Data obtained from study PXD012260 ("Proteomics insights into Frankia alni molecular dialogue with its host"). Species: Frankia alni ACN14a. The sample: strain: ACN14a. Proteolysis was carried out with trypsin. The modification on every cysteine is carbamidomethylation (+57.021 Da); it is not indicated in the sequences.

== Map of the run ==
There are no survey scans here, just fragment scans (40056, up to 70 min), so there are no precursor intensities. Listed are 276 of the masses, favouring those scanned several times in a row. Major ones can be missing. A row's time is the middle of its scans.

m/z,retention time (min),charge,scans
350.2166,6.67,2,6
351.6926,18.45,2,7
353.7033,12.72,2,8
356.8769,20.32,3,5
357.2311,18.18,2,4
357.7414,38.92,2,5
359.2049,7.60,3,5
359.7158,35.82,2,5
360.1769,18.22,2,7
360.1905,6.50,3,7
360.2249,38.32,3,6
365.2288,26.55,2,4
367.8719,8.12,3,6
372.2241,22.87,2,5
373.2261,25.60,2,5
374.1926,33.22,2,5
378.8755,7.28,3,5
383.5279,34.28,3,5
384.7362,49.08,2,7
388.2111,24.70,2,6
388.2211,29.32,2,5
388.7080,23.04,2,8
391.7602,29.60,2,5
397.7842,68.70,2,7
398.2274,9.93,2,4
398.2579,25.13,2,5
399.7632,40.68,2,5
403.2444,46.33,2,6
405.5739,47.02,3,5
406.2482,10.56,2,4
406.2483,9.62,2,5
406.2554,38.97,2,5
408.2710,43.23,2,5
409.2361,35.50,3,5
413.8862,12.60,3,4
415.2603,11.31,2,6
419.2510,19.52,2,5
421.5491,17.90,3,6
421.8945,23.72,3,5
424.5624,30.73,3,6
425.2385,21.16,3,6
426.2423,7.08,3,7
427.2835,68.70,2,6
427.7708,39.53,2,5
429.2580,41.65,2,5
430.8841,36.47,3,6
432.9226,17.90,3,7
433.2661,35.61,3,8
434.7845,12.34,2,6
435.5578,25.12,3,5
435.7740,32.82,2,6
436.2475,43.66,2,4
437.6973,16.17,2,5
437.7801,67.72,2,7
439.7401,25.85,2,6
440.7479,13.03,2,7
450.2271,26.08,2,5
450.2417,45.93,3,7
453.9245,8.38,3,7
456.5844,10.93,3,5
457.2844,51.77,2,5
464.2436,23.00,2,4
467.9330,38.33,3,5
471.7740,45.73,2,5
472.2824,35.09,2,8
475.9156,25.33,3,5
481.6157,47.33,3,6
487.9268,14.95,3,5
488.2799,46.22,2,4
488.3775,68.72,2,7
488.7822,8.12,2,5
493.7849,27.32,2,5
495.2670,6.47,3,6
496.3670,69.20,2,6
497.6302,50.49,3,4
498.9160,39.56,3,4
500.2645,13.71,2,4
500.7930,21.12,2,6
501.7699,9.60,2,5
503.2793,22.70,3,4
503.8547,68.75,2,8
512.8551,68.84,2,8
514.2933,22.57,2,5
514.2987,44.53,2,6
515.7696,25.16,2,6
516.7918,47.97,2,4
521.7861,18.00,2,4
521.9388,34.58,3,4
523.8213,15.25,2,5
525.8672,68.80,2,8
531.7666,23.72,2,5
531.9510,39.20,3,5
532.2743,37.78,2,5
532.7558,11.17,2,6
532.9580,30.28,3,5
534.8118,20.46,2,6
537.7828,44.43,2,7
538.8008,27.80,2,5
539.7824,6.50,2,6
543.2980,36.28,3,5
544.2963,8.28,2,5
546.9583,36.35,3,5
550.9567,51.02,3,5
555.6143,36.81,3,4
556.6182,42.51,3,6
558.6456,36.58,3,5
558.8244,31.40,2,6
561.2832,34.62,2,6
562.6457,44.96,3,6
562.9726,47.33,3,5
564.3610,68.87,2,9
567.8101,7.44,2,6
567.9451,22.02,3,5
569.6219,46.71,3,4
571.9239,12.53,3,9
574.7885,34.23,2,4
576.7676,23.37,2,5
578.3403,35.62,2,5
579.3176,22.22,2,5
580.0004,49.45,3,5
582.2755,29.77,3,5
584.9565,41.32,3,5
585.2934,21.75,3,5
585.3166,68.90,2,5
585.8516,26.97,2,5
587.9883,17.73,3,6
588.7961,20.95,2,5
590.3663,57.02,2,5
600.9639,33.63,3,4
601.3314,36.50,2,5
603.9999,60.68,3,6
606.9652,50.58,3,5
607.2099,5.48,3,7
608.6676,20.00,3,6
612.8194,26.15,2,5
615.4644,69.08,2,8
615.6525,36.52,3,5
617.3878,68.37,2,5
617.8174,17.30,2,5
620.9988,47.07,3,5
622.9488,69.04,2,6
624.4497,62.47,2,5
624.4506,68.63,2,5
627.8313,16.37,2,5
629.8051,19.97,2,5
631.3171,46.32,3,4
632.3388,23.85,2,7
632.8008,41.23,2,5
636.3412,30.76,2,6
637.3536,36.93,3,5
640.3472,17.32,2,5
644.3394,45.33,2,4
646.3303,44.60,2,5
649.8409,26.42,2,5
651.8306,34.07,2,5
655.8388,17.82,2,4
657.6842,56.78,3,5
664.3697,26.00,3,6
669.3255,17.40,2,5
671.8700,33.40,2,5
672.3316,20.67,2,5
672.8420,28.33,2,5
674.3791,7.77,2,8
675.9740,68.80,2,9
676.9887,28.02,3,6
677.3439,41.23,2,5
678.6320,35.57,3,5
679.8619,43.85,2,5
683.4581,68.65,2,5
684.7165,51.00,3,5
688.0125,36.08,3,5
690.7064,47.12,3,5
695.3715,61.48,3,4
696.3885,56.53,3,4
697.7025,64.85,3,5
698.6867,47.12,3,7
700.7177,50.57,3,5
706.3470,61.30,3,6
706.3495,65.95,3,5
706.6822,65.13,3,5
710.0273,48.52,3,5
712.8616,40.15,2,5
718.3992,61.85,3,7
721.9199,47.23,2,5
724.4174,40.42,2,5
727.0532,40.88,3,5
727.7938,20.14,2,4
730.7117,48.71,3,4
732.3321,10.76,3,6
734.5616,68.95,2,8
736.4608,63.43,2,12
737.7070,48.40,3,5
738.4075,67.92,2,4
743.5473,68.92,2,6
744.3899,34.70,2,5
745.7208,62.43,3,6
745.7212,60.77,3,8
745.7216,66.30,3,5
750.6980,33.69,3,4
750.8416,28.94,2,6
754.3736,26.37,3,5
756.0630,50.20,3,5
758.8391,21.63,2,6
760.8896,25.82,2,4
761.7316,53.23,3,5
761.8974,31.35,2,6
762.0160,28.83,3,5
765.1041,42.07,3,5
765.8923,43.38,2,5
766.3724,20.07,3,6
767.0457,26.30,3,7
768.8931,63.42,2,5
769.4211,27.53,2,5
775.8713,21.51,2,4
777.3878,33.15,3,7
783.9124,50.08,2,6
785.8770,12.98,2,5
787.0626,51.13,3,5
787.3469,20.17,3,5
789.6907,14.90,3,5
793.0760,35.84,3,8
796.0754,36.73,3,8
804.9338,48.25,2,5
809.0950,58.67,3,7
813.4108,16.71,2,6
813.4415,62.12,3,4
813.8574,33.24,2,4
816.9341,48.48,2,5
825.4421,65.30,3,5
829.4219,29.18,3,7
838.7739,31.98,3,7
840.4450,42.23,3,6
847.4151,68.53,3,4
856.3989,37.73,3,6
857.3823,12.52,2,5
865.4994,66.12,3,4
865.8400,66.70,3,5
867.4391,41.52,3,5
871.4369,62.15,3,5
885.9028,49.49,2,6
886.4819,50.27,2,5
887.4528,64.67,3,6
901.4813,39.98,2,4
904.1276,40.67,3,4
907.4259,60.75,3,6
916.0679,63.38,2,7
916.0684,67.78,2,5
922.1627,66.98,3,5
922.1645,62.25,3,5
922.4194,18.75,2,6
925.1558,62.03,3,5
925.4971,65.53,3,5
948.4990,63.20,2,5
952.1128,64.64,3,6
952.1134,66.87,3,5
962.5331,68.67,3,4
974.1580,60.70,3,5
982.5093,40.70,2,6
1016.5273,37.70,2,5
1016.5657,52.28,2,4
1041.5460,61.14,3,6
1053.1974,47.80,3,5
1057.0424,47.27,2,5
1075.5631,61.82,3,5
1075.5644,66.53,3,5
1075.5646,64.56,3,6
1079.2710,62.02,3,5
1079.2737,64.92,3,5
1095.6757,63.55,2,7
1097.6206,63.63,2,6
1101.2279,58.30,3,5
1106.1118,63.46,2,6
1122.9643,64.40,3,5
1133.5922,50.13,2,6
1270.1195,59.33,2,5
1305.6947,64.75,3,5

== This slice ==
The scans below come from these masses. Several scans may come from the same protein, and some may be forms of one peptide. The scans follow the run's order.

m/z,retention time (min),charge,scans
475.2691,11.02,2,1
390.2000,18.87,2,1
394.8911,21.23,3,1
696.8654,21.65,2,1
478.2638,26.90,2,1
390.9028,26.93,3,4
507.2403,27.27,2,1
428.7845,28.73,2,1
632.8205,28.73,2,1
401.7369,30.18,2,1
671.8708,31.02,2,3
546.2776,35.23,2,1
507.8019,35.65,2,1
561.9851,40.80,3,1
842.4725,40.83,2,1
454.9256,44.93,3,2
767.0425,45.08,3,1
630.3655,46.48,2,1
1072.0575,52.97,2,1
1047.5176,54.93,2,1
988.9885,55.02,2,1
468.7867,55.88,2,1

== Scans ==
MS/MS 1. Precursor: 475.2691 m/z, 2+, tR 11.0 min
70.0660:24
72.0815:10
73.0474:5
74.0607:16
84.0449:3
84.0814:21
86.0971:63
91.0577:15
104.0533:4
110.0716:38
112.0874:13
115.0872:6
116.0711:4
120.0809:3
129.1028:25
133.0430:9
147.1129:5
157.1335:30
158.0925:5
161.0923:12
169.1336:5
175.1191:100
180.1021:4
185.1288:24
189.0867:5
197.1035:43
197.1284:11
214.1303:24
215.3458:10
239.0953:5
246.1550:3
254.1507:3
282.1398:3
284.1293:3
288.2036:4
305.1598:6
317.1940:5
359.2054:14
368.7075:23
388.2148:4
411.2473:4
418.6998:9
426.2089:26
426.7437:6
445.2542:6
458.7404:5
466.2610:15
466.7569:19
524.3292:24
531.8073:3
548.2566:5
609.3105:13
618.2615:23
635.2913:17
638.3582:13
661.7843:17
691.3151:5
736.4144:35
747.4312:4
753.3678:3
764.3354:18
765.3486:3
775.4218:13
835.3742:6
Peak labels: 70.0660 -> imm(P), 72.0815 -> imm(V), 86.0971 -> imm(L/I), 110.0716 -> imm(H), 112.0874 -> imm(R-NH3), 158.0925 -> y1-NH3, 175.1191 -> y1, 197.1035 -> b2-NH3, 214.1303 -> b2, 368.7075 -> y6 2+, 388.2148 -> b7 2+, 411.2473 -> y3, 426.2089 -> b4, 466.2610 -> precursor-H2O 2+, 466.7569 -> precursor-NH3 2+, 524.3292 -> y4, 638.3582 -> b6, 736.4144 -> y6, 747.4312 -> a7, 775.4218 -> b7
Candidates, best first:
  GRPDLVHR | 98%
Protein: GntR-family transcriptional regulator (FRAAL3126, Q0RL35)

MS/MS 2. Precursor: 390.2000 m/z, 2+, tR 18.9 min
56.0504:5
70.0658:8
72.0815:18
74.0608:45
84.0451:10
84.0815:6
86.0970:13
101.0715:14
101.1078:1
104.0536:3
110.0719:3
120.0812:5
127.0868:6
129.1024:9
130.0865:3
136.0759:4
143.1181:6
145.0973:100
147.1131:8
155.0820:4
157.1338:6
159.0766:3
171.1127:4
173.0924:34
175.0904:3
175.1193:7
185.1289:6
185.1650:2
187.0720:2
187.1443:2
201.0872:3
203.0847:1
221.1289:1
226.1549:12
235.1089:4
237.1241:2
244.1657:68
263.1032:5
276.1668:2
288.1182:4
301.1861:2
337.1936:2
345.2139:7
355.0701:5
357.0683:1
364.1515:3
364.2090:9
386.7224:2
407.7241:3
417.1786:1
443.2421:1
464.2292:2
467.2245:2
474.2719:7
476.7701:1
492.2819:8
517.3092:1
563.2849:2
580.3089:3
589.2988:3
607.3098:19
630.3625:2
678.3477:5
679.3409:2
Peak labels: 70.0658 -> imm(P), 74.0608 -> a1, 84.0815 -> imm(K-NH3), 101.1078 -> imm(K), 120.0812 -> imm(F), 129.1024 -> y1-H2O, 130.0865 -> y1-NH3, 145.0973 -> a2, 147.1131 -> y1, 155.0820 -> b2-H2O, 159.0766 -> internal AD-CO, 173.0924 -> b2, 187.0720 -> internal AD, 226.1549 -> y2-H2O, 235.1089 -> internal DF-CO, 244.1657 -> y2, 263.1032 -> internal DF, 288.1182 -> b3, 345.2139 -> y3, 364.1515 -> internal DFT, 417.1786 -> b4-H2O, 474.2719 -> y4-H2O, 492.2819 -> y4, 589.2988 -> y5-H2O, 607.3098 -> y5, 678.3477 -> y6
Candidates, best first:
  TADFTPK | 99%
Protein: ABC transporter substrate-binding protein (FRAAL1144, Q0RRL1)

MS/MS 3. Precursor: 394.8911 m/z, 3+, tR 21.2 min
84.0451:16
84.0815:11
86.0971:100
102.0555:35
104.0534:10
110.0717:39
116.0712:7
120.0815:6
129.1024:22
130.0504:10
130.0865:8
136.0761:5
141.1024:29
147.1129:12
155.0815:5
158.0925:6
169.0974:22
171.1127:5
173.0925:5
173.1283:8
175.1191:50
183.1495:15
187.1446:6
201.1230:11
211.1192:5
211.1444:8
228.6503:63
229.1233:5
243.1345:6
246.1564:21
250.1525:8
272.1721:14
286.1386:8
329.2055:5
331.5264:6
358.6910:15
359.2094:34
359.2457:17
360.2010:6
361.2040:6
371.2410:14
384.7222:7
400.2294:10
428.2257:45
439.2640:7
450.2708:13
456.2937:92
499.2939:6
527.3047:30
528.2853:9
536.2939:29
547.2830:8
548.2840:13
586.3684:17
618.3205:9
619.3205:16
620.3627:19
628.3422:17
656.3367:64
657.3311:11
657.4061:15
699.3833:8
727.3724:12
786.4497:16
Peak labels: 84.0451 -> imm(E-H2O), 86.0971 -> imm(L/I), 102.0555 -> imm(E), 141.1024 -> internal AP-CO, 158.0925 -> y1-NH3, 169.0974 -> internal AP, 175.1191 -> y1, 183.1495 -> internal PL-CO, 211.1192 -> b2-NH3, 211.1444 -> internal PL, 228.6503 -> y4 2+, 246.1564 -> y2, 400.2294 -> a4, 428.2257 -> b4, 439.2640 -> y4-NH3, 456.2937 -> y4, 628.3422 -> a6, 656.3367 -> b6, 699.3833 -> a7, 727.3724 -> b7
Candidates, best first:
  ARAEVEAPLAR | 99%
Protein: GntR-family transcriptional regulator (FRAAL3126, Q0RL35)
Probable co-eluting peptide: IGDLEASKPVR, 3+, precursor 395.56. Ions: 171.1127 -> b2, 286.1386 -> b3, 371.2410 -> y3, 586.3684 -> y5, 657.4061 -> y6, 786.4497 -> y7

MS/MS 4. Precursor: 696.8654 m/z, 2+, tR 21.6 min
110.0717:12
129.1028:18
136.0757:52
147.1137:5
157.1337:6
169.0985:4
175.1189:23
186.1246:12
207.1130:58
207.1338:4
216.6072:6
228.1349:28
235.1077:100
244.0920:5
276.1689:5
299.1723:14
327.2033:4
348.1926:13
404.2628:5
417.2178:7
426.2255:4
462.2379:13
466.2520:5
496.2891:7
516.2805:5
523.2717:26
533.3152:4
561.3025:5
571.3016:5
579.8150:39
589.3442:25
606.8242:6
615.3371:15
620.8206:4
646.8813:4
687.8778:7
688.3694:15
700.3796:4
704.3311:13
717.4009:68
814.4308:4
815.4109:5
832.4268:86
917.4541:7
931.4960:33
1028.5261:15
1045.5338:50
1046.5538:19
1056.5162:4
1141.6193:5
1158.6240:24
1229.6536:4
Peak labels: 129.1028 -> y1-H2O, 136.0757 -> imm(Y), 147.1137 -> y1, 207.1130 -> a2, 228.1349 -> internal LN, 235.1077 -> b2, 244.0920 -> internal DQ, 299.1723 -> internal ALN, 327.2033 -> internal LNV, 348.1926 -> b3, 404.2628 -> y3, 462.2379 -> b4, 466.2520 -> y8 2+, 523.2717 -> y9 2+, 561.3025 -> b5, 571.3016 -> y10-NH3 2+, 579.8150 -> y10 2+, 589.3442 -> y5, 606.8242 -> y11-NH3 2+, 615.3371 -> y11 2+, 700.3796 -> y6-NH3, 717.4009 -> y6, 815.4109 -> y7-NH3, 832.4268 -> y7, 931.4960 -> y8, 1028.5261 -> y9-NH3, 1045.5338 -> y9, 1158.6240 -> y10, 1229.6536 -> y11
Candidates, best first:
  YALNVDQGQTRK | 99%
Protein: GntR-family transcriptional regulator (FRAAL3126, Q0RL35)

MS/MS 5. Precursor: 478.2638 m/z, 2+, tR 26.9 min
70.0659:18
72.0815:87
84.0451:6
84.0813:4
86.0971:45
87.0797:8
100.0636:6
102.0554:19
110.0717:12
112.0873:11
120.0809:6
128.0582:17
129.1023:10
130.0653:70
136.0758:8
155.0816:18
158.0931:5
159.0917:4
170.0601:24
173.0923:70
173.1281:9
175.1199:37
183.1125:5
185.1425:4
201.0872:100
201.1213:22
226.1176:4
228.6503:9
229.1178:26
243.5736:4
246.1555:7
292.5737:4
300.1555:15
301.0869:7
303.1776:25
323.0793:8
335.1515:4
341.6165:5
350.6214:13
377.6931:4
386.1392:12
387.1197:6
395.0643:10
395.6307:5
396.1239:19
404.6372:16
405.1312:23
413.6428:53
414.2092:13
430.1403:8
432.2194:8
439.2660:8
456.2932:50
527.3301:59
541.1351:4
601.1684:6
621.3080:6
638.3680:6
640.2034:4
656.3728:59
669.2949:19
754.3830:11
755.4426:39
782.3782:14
Compared with scan 3, this peptide measures about 227.14 Da lighter. Shared peaks include scan 3's y1, y2, y4 and y4 2+. Moved by the same mass: that scan's b4 to 201.0872 (b2 here).
Peak labels: 70.0659 -> imm(P), 72.0815 -> imm(V), 84.0451 -> imm(E-H2O), 86.0971 -> imm(L/I), 102.0554 -> imm(E), 112.0873 -> imm(R-NH3), 158.0931 -> y1-NH3, 173.0923 -> a2, 175.1199 -> y1, 201.0872 -> b2, 228.6503 -> y4 2+, 229.1178 -> internal EV, 246.1555 -> y2, 300.1555 -> b3, 439.2660 -> y4-NH3, 456.2932 -> y4, 527.3301 -> y5, 638.3680 -> y6-H2O, 656.3728 -> y6, 755.4426 -> y7
Candidates, best first:
  AEVEAPLAR | 99%
Protein: GntR-family transcriptional regulator (FRAAL3126, Q0RL35)

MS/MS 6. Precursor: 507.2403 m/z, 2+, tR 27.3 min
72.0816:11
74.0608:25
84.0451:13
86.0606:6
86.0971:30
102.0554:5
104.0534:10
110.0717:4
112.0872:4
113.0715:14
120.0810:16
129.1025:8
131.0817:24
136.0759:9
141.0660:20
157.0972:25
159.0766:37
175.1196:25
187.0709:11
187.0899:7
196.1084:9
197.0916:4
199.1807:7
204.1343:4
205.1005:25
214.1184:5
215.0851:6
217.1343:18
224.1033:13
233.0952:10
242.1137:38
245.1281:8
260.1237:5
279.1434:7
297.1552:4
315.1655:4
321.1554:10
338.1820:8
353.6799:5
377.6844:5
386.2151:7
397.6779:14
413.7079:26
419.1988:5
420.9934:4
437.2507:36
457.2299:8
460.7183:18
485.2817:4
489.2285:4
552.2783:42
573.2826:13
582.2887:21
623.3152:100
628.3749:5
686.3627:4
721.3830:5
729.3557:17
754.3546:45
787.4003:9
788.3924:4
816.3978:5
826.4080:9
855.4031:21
Peak labels: 72.0816 -> imm(V), 74.0608 -> imm(T), 104.0534 -> imm(M), 112.0872 -> imm(R-NH3), 131.0817 -> a2, 136.0759 -> imm(Y), 141.0660 -> b2-H2O, 159.0766 -> b2, 175.1196 -> y1, 187.0709 -> internal AD, 205.1005 -> internal TM-CO, 215.0851 -> internal TM-H2O, 233.0952 -> internal TM, 242.1137 -> b3-H2O, 260.1237 -> b3, 321.1554 -> y2-NH3, 338.1820 -> y2, 377.6844 -> y6 2+, 419.1988 -> y7-H2O 2+, 437.2507 -> y3, 552.2783 -> y4, 623.3152 -> y5, 754.3546 -> y6, 855.4031 -> y7
Candidates, best first:
  GTTMADVYR | 99%
Protein: GntR-family transcriptional regulator (FRAAL3126, Q0RL35)

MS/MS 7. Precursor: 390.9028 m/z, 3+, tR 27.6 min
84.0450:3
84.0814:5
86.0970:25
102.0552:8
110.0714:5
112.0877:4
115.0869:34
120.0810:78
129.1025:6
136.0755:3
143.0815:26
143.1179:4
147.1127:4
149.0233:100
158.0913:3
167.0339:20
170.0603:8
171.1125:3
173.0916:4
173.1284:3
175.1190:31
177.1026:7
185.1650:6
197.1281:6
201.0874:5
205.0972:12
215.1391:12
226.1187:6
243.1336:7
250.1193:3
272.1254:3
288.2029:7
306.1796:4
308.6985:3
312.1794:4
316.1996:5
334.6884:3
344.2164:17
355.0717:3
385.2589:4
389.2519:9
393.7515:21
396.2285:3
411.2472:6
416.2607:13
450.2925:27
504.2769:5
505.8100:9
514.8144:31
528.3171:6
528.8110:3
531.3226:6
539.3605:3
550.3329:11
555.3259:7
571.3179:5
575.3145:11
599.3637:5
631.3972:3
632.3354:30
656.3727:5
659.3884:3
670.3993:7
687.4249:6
Peak labels: 84.0450 -> imm(E-H2O), 86.0970 -> imm(L/I), 102.0552 -> imm(E), 112.0877 -> imm(R-NH3), 115.0869 -> a2, 143.0815 -> b2, 158.0913 -> y1-NH3, 175.1190 -> y1, 272.1254 -> b3, 308.6985 -> y5 2+, 344.2164 -> y6 2+, 393.7515 -> y7 2+, 450.2925 -> y8 2+, 505.8100 -> y9-H2O 2+, 514.8144 -> y9 2+, 550.3329 -> y10 2+, 599.3637 -> y5-NH3, 670.3993 -> y6-NH3, 687.4249 -> y6
Candidates, best first:
  AAELVAATIRR | 99%
Protein: GntR-family transcriptional regulator (FRAAL3126, Q0RL35)
Probable co-eluting peptide: FGADTLR, 2+, precursor 390.21. Ions: 205.0972 -> b2, 288.2029 -> y2, 389.2519 -> y3, 504.2769 -> y4, 575.3145 -> y5, 632.3354 -> y6

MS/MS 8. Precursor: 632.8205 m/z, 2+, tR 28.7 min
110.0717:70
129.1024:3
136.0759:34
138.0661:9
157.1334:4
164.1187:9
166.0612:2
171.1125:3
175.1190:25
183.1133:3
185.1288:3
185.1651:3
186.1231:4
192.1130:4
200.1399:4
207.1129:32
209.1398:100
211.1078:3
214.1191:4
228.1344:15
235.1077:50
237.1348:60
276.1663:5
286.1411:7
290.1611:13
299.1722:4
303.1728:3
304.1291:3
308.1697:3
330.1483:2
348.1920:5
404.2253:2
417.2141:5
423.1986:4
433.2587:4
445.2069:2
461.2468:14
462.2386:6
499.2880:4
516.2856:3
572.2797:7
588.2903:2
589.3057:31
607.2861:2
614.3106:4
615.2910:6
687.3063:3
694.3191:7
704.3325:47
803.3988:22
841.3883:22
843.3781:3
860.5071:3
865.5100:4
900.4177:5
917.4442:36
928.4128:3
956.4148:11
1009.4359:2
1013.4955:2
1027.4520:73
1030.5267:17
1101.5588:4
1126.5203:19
Relative to scan 4, this peptide measures about 128.09 Da lighter. Recurring here: that scan's b2, b3 and b4. Moved by the same mass: that scan's y3 to 276.1663 (y2 here), y5 to 461.2468 (y4 here), y6 to 589.3057 (y5 here), y7 to 704.3325 (y6 here), y8 to 803.3988 (y7 here).
Peak labels: 136.0759 -> imm(Y), 157.1334 -> internal AL-CO, 175.1190 -> y1, 185.1288 -> internal AL, 186.1231 -> internal NV-CO, 200.1399 -> internal LN-CO, 207.1129 -> a2, 214.1191 -> internal NV, 228.1344 -> internal LN, 235.1077 -> b2, 276.1663 -> y2, 299.1722 -> internal ALN, 348.1920 -> b3, 404.2253 -> y3, 445.2069 -> b4-NH3, 461.2468 -> y4, 462.2386 -> b4, 572.2797 -> y5-NH3, 589.3057 -> y5, 687.3063 -> y6-NH3, 704.3325 -> y6, 803.3988 -> y7, 900.4177 -> y8-NH3, 917.4442 -> y8, 1013.4955 -> y9-NH3, 1030.5267 -> y9, 1101.5588 -> y10
Candidates, best first:
  YALNVDQGQTR | 99%
Protein: GntR-family transcriptional regulator (FRAAL3126, Q0RL35)
Probable co-eluting peptide: HVADFSAMTER, 2+, precursor 632.29. Ions: 237.1348 -> b2, 308.1697 -> b3, 423.1986 -> b4, 607.2861 -> y5, 694.3191 -> y6, 841.3883 -> y7, 956.4148 -> y8, 1027.4520 -> y9, 1126.5203 -> y10

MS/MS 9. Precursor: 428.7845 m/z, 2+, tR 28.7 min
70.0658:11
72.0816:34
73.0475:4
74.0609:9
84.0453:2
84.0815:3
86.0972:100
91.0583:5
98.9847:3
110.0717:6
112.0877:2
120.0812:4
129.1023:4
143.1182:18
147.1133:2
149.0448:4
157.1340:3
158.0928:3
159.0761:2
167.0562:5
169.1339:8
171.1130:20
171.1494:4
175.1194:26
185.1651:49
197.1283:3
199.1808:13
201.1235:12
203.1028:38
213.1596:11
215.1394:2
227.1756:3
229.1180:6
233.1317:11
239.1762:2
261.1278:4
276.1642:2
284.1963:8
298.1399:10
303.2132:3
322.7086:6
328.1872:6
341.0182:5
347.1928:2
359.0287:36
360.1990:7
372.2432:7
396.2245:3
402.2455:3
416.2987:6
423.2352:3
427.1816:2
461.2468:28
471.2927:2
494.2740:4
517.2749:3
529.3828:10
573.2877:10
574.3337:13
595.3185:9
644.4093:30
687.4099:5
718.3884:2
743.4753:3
Peak labels: 72.0816 -> imm(V), 84.0815 -> imm(K-NH3), 86.0972 -> imm(L/I), 112.0877 -> imm(R-NH3), 158.0928 -> y1-NH3, 175.1194 -> y1, 185.1651 -> a2, 199.1808 -> internal LI-CO, 201.1235 -> internal DL-CO, 213.1596 -> b2, 227.1756 -> internal LI, 229.1180 -> internal DL, 303.2132 -> y2, 322.7086 -> y5 2+, 328.1872 -> b3, 372.2432 -> y6 2+, 416.2987 -> y3, 529.3828 -> y4, 644.4093 -> y5, 743.4753 -> y6
Candidates, best first:
  LVDLIKR | 99%
Protein: GntR-family transcriptional regulator (FRAAL3126, Q0RL35)

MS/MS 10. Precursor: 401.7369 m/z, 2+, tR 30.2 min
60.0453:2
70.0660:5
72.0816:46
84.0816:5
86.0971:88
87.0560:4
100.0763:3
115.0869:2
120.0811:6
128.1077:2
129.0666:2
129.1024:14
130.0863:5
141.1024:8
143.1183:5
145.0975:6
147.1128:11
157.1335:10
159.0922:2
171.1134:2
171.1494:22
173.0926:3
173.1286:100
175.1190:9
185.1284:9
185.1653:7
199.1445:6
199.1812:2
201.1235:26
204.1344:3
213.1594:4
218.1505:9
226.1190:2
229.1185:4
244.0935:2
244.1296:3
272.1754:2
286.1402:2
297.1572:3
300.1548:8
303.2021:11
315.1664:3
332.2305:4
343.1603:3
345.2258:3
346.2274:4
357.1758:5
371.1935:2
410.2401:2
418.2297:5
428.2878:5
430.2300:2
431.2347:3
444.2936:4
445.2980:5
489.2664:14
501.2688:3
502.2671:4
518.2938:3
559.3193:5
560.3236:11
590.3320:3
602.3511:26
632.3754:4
Peak labels: 60.0453 -> a1, 72.0816 -> imm(V), 84.0816 -> imm(K-NH3), 86.0971 -> imm(L/I), 129.1024 -> y1-H2O, 130.0863 -> y1-NH3, 147.1128 -> y1, 157.1335 -> internal LA-CO, 173.1286 -> a2, 185.1284 -> internal LA, 201.1235 -> b2, 244.0935 -> internal ADG, 300.1548 -> internal LAD, 303.2021 -> y3, 343.1603 -> internal ADGV, 418.2297 -> y4, 489.2664 -> y5, 602.3511 -> y6
Candidates, best first:
  SLLADGVK | 99%
Protein: ABC transporter substrate-binding protein (FRAAL1144, Q0RRL1)
Probable co-eluting peptide: AGLDVAVR, 2+, precursor 400.73. Ions: 129.0666 -> b2, 175.1190 -> y1, 345.2258 -> y3, 357.1758 -> b4, 444.2936 -> y4, 559.3193 -> y5

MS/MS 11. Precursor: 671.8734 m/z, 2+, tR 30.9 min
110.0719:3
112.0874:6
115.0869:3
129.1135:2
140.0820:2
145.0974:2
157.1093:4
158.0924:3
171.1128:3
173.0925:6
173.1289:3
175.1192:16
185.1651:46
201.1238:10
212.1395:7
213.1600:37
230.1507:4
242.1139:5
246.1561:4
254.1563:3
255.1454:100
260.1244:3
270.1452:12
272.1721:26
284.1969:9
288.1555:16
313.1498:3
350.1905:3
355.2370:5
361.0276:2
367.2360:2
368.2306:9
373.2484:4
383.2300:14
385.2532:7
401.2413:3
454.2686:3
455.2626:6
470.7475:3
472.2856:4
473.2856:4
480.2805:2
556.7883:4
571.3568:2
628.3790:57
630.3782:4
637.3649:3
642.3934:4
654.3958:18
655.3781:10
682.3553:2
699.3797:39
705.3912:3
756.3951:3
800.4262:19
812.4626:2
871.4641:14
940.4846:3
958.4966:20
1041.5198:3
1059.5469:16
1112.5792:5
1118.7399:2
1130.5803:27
Peak labels: 112.0874 -> imm(R-NH3), 129.1135 -> imm(R), 145.0974 -> internal AT-CO, 157.1093 -> y1-H2O, 158.0924 -> y1-NH3, 171.1128 -> internal VA, 173.0925 -> internal AT, 175.1192 -> y1, 185.1651 -> a2, 213.1600 -> b2, 242.1139 -> internal ATS-H2O, 246.1561 -> y2, 260.1244 -> internal ATS, 270.1452 -> internal ATP, 284.1969 -> b3, 350.1905 -> y6 2+, 367.2360 -> b4-H2O, 454.2686 -> b5-H2O, 470.7475 -> y9-H2O 2+, 473.2856 -> y4, 556.7883 -> y11-H2O 2+, 682.3553 -> y6-NH3, 699.3797 -> y6, 800.4262 -> y7, 871.4641 -> y8, 940.4846 -> y9-H2O, 958.4966 -> y9, 1059.5469 -> y10, 1112.5792 -> y11-H2O, 1130.5803 -> y11
Candidates, best first:
  LVATSATPENIAR | 90%
Protein: GntR-family transcriptional regulator (FRAAL3126, Q0RL35)

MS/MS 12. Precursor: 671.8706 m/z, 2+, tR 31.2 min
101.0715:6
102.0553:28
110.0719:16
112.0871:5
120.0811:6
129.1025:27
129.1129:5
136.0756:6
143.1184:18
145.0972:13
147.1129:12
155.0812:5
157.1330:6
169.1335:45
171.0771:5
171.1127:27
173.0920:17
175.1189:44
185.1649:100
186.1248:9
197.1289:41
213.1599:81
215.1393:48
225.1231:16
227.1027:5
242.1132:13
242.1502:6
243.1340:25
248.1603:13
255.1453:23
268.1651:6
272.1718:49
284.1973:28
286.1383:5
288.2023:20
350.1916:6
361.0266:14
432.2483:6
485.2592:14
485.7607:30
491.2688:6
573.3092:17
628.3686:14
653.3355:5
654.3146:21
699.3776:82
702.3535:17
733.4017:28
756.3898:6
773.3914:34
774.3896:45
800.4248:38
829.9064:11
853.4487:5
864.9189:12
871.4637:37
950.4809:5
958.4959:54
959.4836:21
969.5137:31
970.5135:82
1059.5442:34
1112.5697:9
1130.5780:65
The same precursor as scan 11 and at about the same time. Recurring here: scan 11's y1, y6, y6 2+, y7, y8, y9, y10 and y11.
Peak labels: 102.0553 -> imm(E), 112.0871 -> imm(R-NH3), 129.1129 -> imm(R), 175.1189 -> y1, 185.1649 -> a2, 213.1599 -> b2, 284.1973 -> b3, 350.1916 -> y6 2+, 699.3776 -> y6, 800.4248 -> y7, 853.4487 -> y8-H2O, 871.4637 -> y8, 958.4959 -> y9, 1059.5442 -> y10, 1112.5697 -> y11-H2O, 1130.5780 -> y11
Candidates, best first:
  LVATSATPENIAR | 99%
Protein: GntR-family transcriptional regulator (FRAAL3126, Q0RL35)
Probable co-eluting peptide: ELEPVAEANVNR, 2+, precursor 670.84. Ions: 243.1340 -> b2, 573.3092 -> y5, 702.3535 -> y6, 773.3914 -> y7, 969.5137 -> y9

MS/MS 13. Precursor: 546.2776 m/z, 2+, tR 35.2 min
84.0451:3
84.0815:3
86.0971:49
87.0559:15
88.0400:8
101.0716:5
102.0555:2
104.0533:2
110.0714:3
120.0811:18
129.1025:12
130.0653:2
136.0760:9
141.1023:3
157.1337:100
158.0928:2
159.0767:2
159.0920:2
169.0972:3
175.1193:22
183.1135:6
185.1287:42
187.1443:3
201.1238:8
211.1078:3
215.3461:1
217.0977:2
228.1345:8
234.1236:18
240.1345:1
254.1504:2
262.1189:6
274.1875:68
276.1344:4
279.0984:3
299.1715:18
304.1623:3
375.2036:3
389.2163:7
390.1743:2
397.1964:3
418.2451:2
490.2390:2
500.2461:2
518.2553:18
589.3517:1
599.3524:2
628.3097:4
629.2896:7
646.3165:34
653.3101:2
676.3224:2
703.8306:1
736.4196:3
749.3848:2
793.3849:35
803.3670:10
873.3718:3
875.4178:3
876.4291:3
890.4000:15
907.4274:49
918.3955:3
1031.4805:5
Peak labels: 84.0451 -> imm(E-H2O), 86.0971 -> imm(L/I), 87.0559 -> imm(N), 88.0400 -> imm(D), 101.0716 -> imm(Q), 102.0555 -> imm(E), 120.0811 -> imm(F), 157.1337 -> a2, 158.0928 -> y1-NH3, 175.1193 -> y1, 185.1287 -> b2, 228.1345 -> internal LN, 234.1236 -> internal NF-CO, 262.1189 -> internal NF, 274.1875 -> y2, 276.1344 -> internal FQ, 299.1715 -> b3, 375.2036 -> internal LNF, 389.2163 -> y3, 397.1964 -> y6 2+, 500.2461 -> y4-H2O, 518.2553 -> y4, 628.3097 -> y5-H2O, 629.2896 -> y5-NH3, 646.3165 -> y5, 793.3849 -> y6, 890.4000 -> y7-NH3, 907.4274 -> y7
Candidates, best first:
  ALNFQEDVR | 99%
Protein: ABC transporter substrate-binding protein (FRAAL1144, Q0RRL1)

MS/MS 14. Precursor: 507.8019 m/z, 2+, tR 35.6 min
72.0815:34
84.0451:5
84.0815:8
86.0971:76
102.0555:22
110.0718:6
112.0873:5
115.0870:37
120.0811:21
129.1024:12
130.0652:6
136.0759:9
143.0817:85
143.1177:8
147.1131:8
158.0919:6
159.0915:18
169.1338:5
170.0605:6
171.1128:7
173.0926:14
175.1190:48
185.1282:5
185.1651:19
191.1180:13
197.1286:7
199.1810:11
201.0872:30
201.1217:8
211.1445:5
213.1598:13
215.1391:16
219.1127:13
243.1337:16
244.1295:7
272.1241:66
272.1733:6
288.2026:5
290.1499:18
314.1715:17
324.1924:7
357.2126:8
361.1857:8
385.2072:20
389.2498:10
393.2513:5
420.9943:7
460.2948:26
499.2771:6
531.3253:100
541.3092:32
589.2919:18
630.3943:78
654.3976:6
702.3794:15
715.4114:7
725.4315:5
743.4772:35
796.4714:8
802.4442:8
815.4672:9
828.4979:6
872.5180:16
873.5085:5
Relative to scan 7, the neutral mass is about 156.10 Da lighter. The peaks in common include that scan's b2, b3 and y1. Shifted by that mass: scan 7's y6 to 531.3253 (y5 here).
Peak labels: 72.0815 -> imm(V), 84.0451 -> imm(E-H2O), 86.0971 -> imm(L/I), 102.0555 -> imm(E), 112.0873 -> imm(R-NH3), 115.0870 -> a2, 143.0817 -> b2, 143.1177 -> internal VA-CO, 158.0919 -> y1-NH3, 171.1128 -> internal VA, 173.0926 -> internal AT, 175.1190 -> y1, 185.1651 -> internal LV-CO, 197.1286 -> internal TI-H2O, 213.1598 -> internal LV, 215.1391 -> internal TI, 243.1337 -> internal EL, 244.1295 -> a3, 272.1241 -> b3, 288.2026 -> y2, 357.2126 -> a4, 385.2072 -> b4, 389.2498 -> y3, 531.3253 -> y5, 630.3943 -> y6, 743.4772 -> y7, 872.5180 -> y8
Candidates, best first:
  AAELVAATIR | 99%
Protein: GntR-family transcriptional regulator (FRAAL3126, Q0RL35)
Probable co-eluting peptide: AELIEVADR, 2+, precursor 508.27. Ions: 201.0872 -> b2, 314.1715 -> b3, 361.1857 -> y3, 589.2919 -> y5, 702.3794 -> y6, 815.4672 -> y7

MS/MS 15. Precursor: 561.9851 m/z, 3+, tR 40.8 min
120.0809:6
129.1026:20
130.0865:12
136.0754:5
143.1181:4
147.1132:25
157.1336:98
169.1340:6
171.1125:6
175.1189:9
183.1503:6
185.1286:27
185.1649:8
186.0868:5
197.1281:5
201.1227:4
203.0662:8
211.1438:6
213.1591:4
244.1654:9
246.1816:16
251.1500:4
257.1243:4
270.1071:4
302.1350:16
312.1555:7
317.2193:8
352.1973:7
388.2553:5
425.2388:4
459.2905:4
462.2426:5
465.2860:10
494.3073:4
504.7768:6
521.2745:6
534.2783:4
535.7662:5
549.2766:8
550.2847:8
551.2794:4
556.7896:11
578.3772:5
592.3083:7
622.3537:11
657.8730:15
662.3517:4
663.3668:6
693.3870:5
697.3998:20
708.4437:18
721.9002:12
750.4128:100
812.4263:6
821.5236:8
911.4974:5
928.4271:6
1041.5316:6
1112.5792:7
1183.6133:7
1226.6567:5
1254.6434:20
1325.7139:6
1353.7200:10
Peak labels: 129.1026 -> y1-H2O, 130.0865 -> y1-NH3, 143.1181 -> internal LG-CO, 147.1132 -> y1, 157.1336 -> a2, 171.1125 -> internal LG, 185.1286 -> b2, 186.0868 -> internal GGA, 201.1227 -> internal SL, 246.1816 -> y2, 257.1243 -> internal GGAA, 317.2193 -> y3, 352.1973 -> b5-H2O, 388.2553 -> y4, 459.2905 -> y5, 521.2745 -> b11 2+, 556.7896 -> b12 2+, 622.3537 -> y12 2+, 657.8730 -> y13 2+, 693.3870 -> y14 2+, 721.9002 -> y15 2+, 750.4128 -> y16 2+, 1041.5316 -> b11, 1112.5792 -> b12
Candidates, best first:
  ALGGAASLDREAIAAAVK | 99%
Protein: ABC transporter substrate-binding protein (FRAAL1144, Q0RRL1)
Probable co-eluting peptide: LPVDPGASLPR, 2+, precursor 561.32. Ions: 175.1189 -> y1, 211.1438 -> b2, 425.2388 -> b4, 697.3998 -> y7, 812.4263 -> y8, 911.4974 -> y9

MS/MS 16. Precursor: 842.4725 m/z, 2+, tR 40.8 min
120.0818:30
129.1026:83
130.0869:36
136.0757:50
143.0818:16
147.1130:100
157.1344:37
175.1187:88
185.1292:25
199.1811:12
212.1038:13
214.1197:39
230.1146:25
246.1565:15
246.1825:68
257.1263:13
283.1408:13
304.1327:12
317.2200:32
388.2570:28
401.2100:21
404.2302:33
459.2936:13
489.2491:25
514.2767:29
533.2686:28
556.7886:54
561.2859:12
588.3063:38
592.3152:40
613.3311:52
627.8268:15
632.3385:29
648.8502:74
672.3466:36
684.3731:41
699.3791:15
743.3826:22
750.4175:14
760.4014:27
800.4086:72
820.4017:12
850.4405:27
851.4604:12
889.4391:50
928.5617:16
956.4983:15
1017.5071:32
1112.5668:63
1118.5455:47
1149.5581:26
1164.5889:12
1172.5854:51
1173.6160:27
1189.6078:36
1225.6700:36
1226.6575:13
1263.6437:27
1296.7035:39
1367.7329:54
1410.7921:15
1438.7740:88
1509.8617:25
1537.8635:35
The same neutral mass as scan 15, in a different charge state and at about the same time. The peaks in common include scan 15's b12, b12 2+, y1, y2, y3, y4, y5 and y16 2+.
Peak labels: 129.1026 -> y1-H2O, 130.0869 -> y1-NH3, 143.0818 -> internal AA, 147.1130 -> y1, 157.1344 -> a2, 185.1292 -> b2, 212.1038 -> internal AAS-H2O, 214.1197 -> internal AAA, 230.1146 -> internal AAS, 246.1825 -> y2, 257.1263 -> internal GGAA, 317.2200 -> y3, 388.2570 -> y4, 459.2936 -> y5, 556.7886 -> b12 2+, 613.3311 -> b13 2+, 648.8502 -> b14 2+, 684.3731 -> b15 2+, 750.4175 -> y16 2+, 928.5617 -> y9, 1112.5668 -> b12, 1225.6700 -> b13, 1296.7035 -> b14, 1367.7329 -> b15, 1438.7740 -> b16, 1537.8635 -> b17
Candidates, best first:
  ALGGAASLDREAIAAAVK | 90%
Protein: ABC transporter substrate-binding protein (FRAAL1144, Q0RRL1)

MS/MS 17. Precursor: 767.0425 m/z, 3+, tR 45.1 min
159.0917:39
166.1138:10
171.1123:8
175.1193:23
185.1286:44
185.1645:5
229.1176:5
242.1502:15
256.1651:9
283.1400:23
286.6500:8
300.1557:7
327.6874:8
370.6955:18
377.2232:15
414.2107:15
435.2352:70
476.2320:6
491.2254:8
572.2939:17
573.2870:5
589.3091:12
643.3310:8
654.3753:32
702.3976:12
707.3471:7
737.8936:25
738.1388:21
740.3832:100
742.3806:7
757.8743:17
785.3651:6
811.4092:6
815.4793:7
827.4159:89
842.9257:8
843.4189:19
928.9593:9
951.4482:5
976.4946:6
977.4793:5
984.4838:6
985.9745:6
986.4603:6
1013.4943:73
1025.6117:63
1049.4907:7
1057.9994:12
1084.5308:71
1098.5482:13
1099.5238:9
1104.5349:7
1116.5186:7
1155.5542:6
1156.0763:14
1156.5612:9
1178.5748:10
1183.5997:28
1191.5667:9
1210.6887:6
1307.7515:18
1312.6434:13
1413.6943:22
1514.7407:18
Peak labels: 159.0917 -> imm(W), 171.1123 -> internal LG, 175.1193 -> y1, 185.1286 -> b2, 229.1176 -> internal EV, 242.1502 -> b3, 286.6500 -> y4 2+, 300.1557 -> internal EVA, 370.6955 -> y6 2+, 414.2107 -> y7 2+, 435.2352 -> y3, 572.2939 -> y4, 643.3310 -> y5, 707.3471 -> y12 2+, 740.3832 -> y6, 757.8743 -> y13 2+, 827.4159 -> y7, 842.9257 -> y15 2+, 985.9745 -> y18 2+, 1013.4943 -> y8, 1049.4907 -> y20-NH3 2+, 1057.9994 -> y20 2+, 1084.5308 -> y9, 1116.5186 -> b12, 1183.5997 -> y10, 1312.6434 -> y11, 1413.6943 -> y12, 1514.7407 -> y13
Candidates, best first:
  ALGSNGDGLTTEVAWSPAHPYR | 99%
Protein: ABC transporter substrate-binding protein (FRAAL1144, Q0RRL1)

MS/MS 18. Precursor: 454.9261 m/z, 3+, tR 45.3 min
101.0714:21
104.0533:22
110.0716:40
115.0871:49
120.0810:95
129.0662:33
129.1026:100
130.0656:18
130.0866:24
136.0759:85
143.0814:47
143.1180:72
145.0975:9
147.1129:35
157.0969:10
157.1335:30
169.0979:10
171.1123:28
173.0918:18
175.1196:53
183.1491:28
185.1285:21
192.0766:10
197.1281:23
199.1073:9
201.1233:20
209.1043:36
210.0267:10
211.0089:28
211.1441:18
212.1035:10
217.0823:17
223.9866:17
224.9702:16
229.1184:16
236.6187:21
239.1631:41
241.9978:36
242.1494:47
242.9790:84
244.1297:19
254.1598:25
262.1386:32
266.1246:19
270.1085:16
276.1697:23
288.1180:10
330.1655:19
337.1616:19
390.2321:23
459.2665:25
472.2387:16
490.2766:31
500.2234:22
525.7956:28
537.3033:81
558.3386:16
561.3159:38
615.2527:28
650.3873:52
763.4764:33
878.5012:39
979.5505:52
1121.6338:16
Peak labels: 101.0714 -> a2, 120.0810 -> imm(F), 129.0662 -> b2, 129.1026 -> y1-H2O, 130.0866 -> y1-NH3, 147.1129 -> y1, 242.1494 -> b3, 244.1297 -> y2-H2O, 262.1386 -> y2, 270.1085 -> internal ATD-H2O, 288.1180 -> internal ATD, 330.1655 -> internal TDL, 390.2321 -> y3, 490.2766 -> y8 2+, 525.7956 -> y9 2+, 537.3033 -> y4, 561.3159 -> y10 2+, 650.3873 -> y5, 763.4764 -> y6, 878.5012 -> y7, 979.5505 -> y8, 1121.6338 -> y10
Candidates, best first:
  AGIAATDLIFKDK | 99%
Protein: ABC transporter substrate-binding protein (FRAAL1144, Q0RRL1)

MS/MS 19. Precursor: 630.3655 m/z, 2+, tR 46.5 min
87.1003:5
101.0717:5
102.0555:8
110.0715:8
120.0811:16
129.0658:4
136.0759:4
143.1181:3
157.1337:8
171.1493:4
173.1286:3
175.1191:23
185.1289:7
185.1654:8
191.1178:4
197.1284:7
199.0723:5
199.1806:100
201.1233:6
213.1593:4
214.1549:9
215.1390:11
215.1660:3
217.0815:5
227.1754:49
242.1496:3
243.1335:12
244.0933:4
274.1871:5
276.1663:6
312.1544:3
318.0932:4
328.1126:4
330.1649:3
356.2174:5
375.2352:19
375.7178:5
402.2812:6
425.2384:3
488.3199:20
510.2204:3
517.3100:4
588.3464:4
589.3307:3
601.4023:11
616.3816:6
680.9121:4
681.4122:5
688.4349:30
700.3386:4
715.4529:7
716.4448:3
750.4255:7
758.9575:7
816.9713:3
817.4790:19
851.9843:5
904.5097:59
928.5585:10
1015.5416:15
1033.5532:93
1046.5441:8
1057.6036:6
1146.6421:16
Peak labels: 102.0555 -> imm(E), 173.1286 -> internal SL-CO, 175.1191 -> y1, 197.1284 -> internal IT-H2O, 199.0723 -> internal ES-H2O, 199.1806 -> a2, 201.1233 -> internal SL, 215.1390 -> internal IT, 217.0815 -> internal ES, 227.1754 -> b2, 243.1335 -> internal LE, 274.1871 -> y2, 312.1544 -> internal LES-H2O, 330.1649 -> internal LES, 356.2174 -> b3, 375.2352 -> y3, 425.2384 -> b4-H2O, 488.3199 -> y4, 601.4023 -> y5, 688.4349 -> y6, 817.4790 -> y7, 904.5097 -> y8, 1015.5416 -> y9-H2O, 1033.5532 -> y9, 1146.6421 -> y10
Candidates, best first:
  ILESESLITVR | 99%
Protein: GntR-family transcriptional regulator (FRAAL3126, Q0RL35)

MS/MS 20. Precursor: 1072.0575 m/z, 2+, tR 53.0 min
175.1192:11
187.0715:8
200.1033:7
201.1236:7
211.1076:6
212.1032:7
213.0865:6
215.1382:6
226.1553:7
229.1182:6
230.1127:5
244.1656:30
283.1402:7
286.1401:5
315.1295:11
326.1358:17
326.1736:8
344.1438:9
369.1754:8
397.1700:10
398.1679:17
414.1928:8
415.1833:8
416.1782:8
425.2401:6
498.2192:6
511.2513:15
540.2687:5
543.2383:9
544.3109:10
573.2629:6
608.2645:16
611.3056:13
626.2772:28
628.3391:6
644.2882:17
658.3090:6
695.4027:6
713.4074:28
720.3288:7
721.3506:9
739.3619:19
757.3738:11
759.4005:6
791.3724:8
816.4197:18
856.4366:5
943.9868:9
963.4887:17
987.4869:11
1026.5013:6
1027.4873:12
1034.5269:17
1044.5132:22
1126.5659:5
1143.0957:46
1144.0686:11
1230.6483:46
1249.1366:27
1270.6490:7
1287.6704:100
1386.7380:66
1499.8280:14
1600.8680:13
Peak labels: 187.0715 -> internal DA, 200.1033 -> internal AQ, 201.1236 -> a2, 211.1076 -> b2-H2O, 212.1032 -> internal QT-H2O, 215.1382 -> internal TI, 226.1553 -> y2-H2O, 229.1182 -> b2, 230.1127 -> internal QT, 244.1656 -> y2, 286.1401 -> internal VDA, 315.1295 -> internal DAQ, 326.1358 -> b3-H2O, 344.1438 -> b3, 397.1700 -> b4-H2O, 415.1833 -> b4, 416.1782 -> internal DAQT, 543.2383 -> b5, 544.3109 -> y5, 626.2772 -> b6-H2O, 644.2882 -> b6, 739.3619 -> b7-H2O, 757.3738 -> b7, 759.4005 -> y7, 816.4197 -> y8, 856.4366 -> b8, 963.4887 -> y9, 1034.5269 -> y10, 1230.6483 -> y12, 1270.6490 -> y13-NH3, 1287.6704 -> y13, 1386.7380 -> y14, 1499.8280 -> y15, 1600.8680 -> y16
Candidates, best first:
  EVDAQTIVGPVAFGSQSNVPK | 99%
Protein: ABC transporter substrate-binding protein (FRAAL1144, Q0RRL1)

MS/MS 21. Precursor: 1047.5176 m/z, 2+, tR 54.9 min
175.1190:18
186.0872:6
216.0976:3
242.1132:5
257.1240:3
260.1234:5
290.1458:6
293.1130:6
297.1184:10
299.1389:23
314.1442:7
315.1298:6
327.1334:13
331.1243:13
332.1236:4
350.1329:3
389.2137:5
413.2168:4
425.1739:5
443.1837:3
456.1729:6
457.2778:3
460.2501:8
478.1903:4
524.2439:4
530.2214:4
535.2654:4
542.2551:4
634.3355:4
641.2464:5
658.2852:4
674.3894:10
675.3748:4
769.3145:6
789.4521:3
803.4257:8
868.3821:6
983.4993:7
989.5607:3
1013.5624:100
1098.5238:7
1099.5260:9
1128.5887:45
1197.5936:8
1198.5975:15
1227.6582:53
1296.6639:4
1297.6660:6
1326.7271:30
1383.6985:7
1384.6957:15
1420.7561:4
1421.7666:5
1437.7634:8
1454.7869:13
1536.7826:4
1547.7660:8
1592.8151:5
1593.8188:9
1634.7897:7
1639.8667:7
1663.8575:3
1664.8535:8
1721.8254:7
Peak labels: 175.1190 -> y1, 242.1132 -> b3-H2O, 260.1234 -> b3, 535.2654 -> y4, 634.3355 -> y5, 983.4993 -> y8, 1098.5238 -> y9, 1099.5260 -> y9 isotope, 1197.5936 -> y10, 1198.5975 -> y10 isotope, 1296.6639 -> y11, 1297.6660 -> y11 isotope, 1383.6985 -> y12, 1384.6957 -> y12 isotope
Candidates, best first:
  TGTLSSYSVVDSYVVQTMR via the M+1 peak | 90%
Protein: ABC transporter substrate-binding protein (FRAAL1144, Q0RRL1)

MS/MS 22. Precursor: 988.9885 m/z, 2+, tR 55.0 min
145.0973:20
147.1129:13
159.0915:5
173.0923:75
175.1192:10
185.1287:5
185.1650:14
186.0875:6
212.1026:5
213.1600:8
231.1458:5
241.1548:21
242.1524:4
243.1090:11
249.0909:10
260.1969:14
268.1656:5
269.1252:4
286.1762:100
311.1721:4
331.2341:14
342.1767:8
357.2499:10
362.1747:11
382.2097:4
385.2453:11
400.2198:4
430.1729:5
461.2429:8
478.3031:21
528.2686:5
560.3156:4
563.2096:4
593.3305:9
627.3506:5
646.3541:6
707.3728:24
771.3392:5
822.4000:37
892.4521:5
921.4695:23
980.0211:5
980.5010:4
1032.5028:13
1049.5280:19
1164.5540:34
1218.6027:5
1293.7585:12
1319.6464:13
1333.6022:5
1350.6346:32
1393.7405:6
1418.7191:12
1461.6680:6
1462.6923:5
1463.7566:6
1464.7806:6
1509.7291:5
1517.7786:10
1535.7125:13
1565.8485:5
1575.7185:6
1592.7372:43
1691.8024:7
Peak labels: 145.0973 -> a2, 147.1129 -> y1, 159.0915 -> imm(W), 173.0923 -> b2, 185.1287 -> internal AL, 185.1650 -> internal LV-CO, 186.0875 -> internal GQ, 213.1600 -> internal LV, 243.1090 -> internal GGQ, 260.1969 -> y2, 268.1656 -> b3-H2O, 286.1762 -> b3, 331.2341 -> y3, 342.1767 -> internal VGGQ, 357.2499 -> a4, 385.2453 -> b4, 430.1729 -> internal QWD, 478.3031 -> y4, 593.3305 -> y5, 627.3506 -> b7, 707.3728 -> y6, 822.4000 -> y7, 921.4695 -> y8, 1032.5028 -> y9-NH3, 1049.5280 -> y9, 1164.5540 -> y10, 1333.6022 -> y11-NH3, 1350.6346 -> y11, 1461.6680 -> y12-NH3, 1535.7125 -> y13, 1575.7185 -> y14-NH3, 1592.7372 -> y14, 1691.8024 -> y15
Candidates, best first:
  TALVGGQWDQVDNDFALK | 99%
Protein: ABC transporter substrate-binding protein (FRAAL1144, Q0RRL1)

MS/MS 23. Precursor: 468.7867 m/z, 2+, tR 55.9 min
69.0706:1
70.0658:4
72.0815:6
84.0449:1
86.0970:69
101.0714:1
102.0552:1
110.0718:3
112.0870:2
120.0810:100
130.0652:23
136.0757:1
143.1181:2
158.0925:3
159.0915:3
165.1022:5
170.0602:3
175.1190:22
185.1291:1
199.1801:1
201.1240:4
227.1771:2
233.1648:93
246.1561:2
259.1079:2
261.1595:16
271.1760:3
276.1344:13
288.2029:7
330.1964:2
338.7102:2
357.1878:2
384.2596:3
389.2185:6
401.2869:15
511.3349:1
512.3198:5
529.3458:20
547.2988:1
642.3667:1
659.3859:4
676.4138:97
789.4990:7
Peak labels: 84.0449 -> imm(Q-NH3), 86.0970 -> imm(L/I), 101.0714 -> imm(Q), 112.0870 -> imm(R-NH3), 120.0810 -> imm(F), 158.0925 -> y1-NH3, 175.1190 -> y1, 199.1801 -> internal IL-CO, 227.1771 -> internal IL, 233.1648 -> a2, 261.1595 -> b2, 271.1760 -> y2-NH3, 276.1344 -> internal FQ, 288.2029 -> y2, 330.1964 -> y5-NH3 2+, 338.7102 -> y5 2+, 384.2596 -> y3-NH3, 389.2185 -> internal IFQ, 401.2869 -> y3, 511.3349 -> y4-H2O, 512.3198 -> y4-NH3, 529.3458 -> y4, 659.3859 -> y5-NH3, 676.4138 -> y5, 789.4990 -> y6
Candidates, best first:
  FIFQILR | 99%
Protein: Nudix hydrolase domain-containing protein (FRAAL4822, Q0RGC5)

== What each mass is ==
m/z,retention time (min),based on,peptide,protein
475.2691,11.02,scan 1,GRPDLVHR,GntR-family transcriptional regulator (Q0RL35)
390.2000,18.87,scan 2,TADFTPK,ABC transporter substrate-binding protein (Q0RRL1)
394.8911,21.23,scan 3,ARAEVEAPLAR,GntR-family transcriptional regulator (Q0RL35)
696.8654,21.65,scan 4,YALNVDQGQTRK,GntR-family transcriptional regulator (Q0RL35)
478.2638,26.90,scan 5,AEVEAPLAR,GntR-family transcriptional regulator (Q0RL35)
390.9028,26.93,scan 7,AAELVAATIRR,GntR-family transcriptional regulator (Q0RL35)
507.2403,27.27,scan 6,GTTMADVYR,GntR-family transcriptional regulator (Q0RL35)
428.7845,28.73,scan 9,LVDLIKR,GntR-family transcriptional regulator (Q0RL35)
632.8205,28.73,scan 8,YALNVDQGQTR,GntR-family transcriptional regulator (Q0RL35)
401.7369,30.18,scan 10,SLLADGVK,ABC transporter substrate-binding protein (Q0RRL1)
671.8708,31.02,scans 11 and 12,LVATSATPENIAR,GntR-family transcriptional regulator (Q0RL35)
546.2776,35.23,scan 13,ALNFQEDVR,ABC transporter substrate-binding protein (Q0RRL1)
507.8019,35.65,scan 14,AAELVAATIR,GntR-family transcriptional regulator (Q0RL35)
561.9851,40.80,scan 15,ALGGAASLDREAIAAAVK,ABC transporter substrate-binding protein (Q0RRL1)
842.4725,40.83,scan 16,ALGGAASLDREAIAAAVK,ABC transporter substrate-binding protein (Q0RRL1)
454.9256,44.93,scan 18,AGIAATDLIFKDK,ABC transporter substrate-binding protein (Q0RRL1)
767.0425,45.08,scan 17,ALGSNGDGLTTEVAWSPAHPYR,ABC transporter substrate-binding protein (Q0RRL1)
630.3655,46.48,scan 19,ILESESLITVR,GntR-family transcriptional regulator (Q0RL35)
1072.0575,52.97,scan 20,EVDAQTIVGPVAFGSQSNVPK,ABC transporter substrate-binding protein (Q0RRL1)
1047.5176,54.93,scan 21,TGTLSSYSVVDSYVVQTMR via the M+1 peak,ABC transporter substrate-binding protein (Q0RRL1)
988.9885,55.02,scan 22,TALVGGQWDQVDNDFALK,ABC transporter substrate-binding protein (Q0RRL1)
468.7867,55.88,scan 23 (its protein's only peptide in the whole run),FIFQILR,Nudix hydrolase domain-containing protein (Q0RGC5) (rests on one peptide)

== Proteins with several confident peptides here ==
- Scans 1, 3, 4, 5, 6, 7, 8, 9, 11, 12, 14 and 19: 11 peptides of GntR-family transcriptional regulator (FRAAL3126, Q0RL35). These scans cover residues 14-24, 60-70, 99-131, 187-198 and 210-224 of its 251 residues.
- Scans 2, 10, 13, 15, 16, 17, 18, 20, 21 and 22: 9 peptides of ABC transporter substrate-binding protein (FRAAL1144, Q0RRL1). These scans cover residues 26-52, 74-86, 242-248, 255-285, 325-363 and 368-385 of its 408 residues.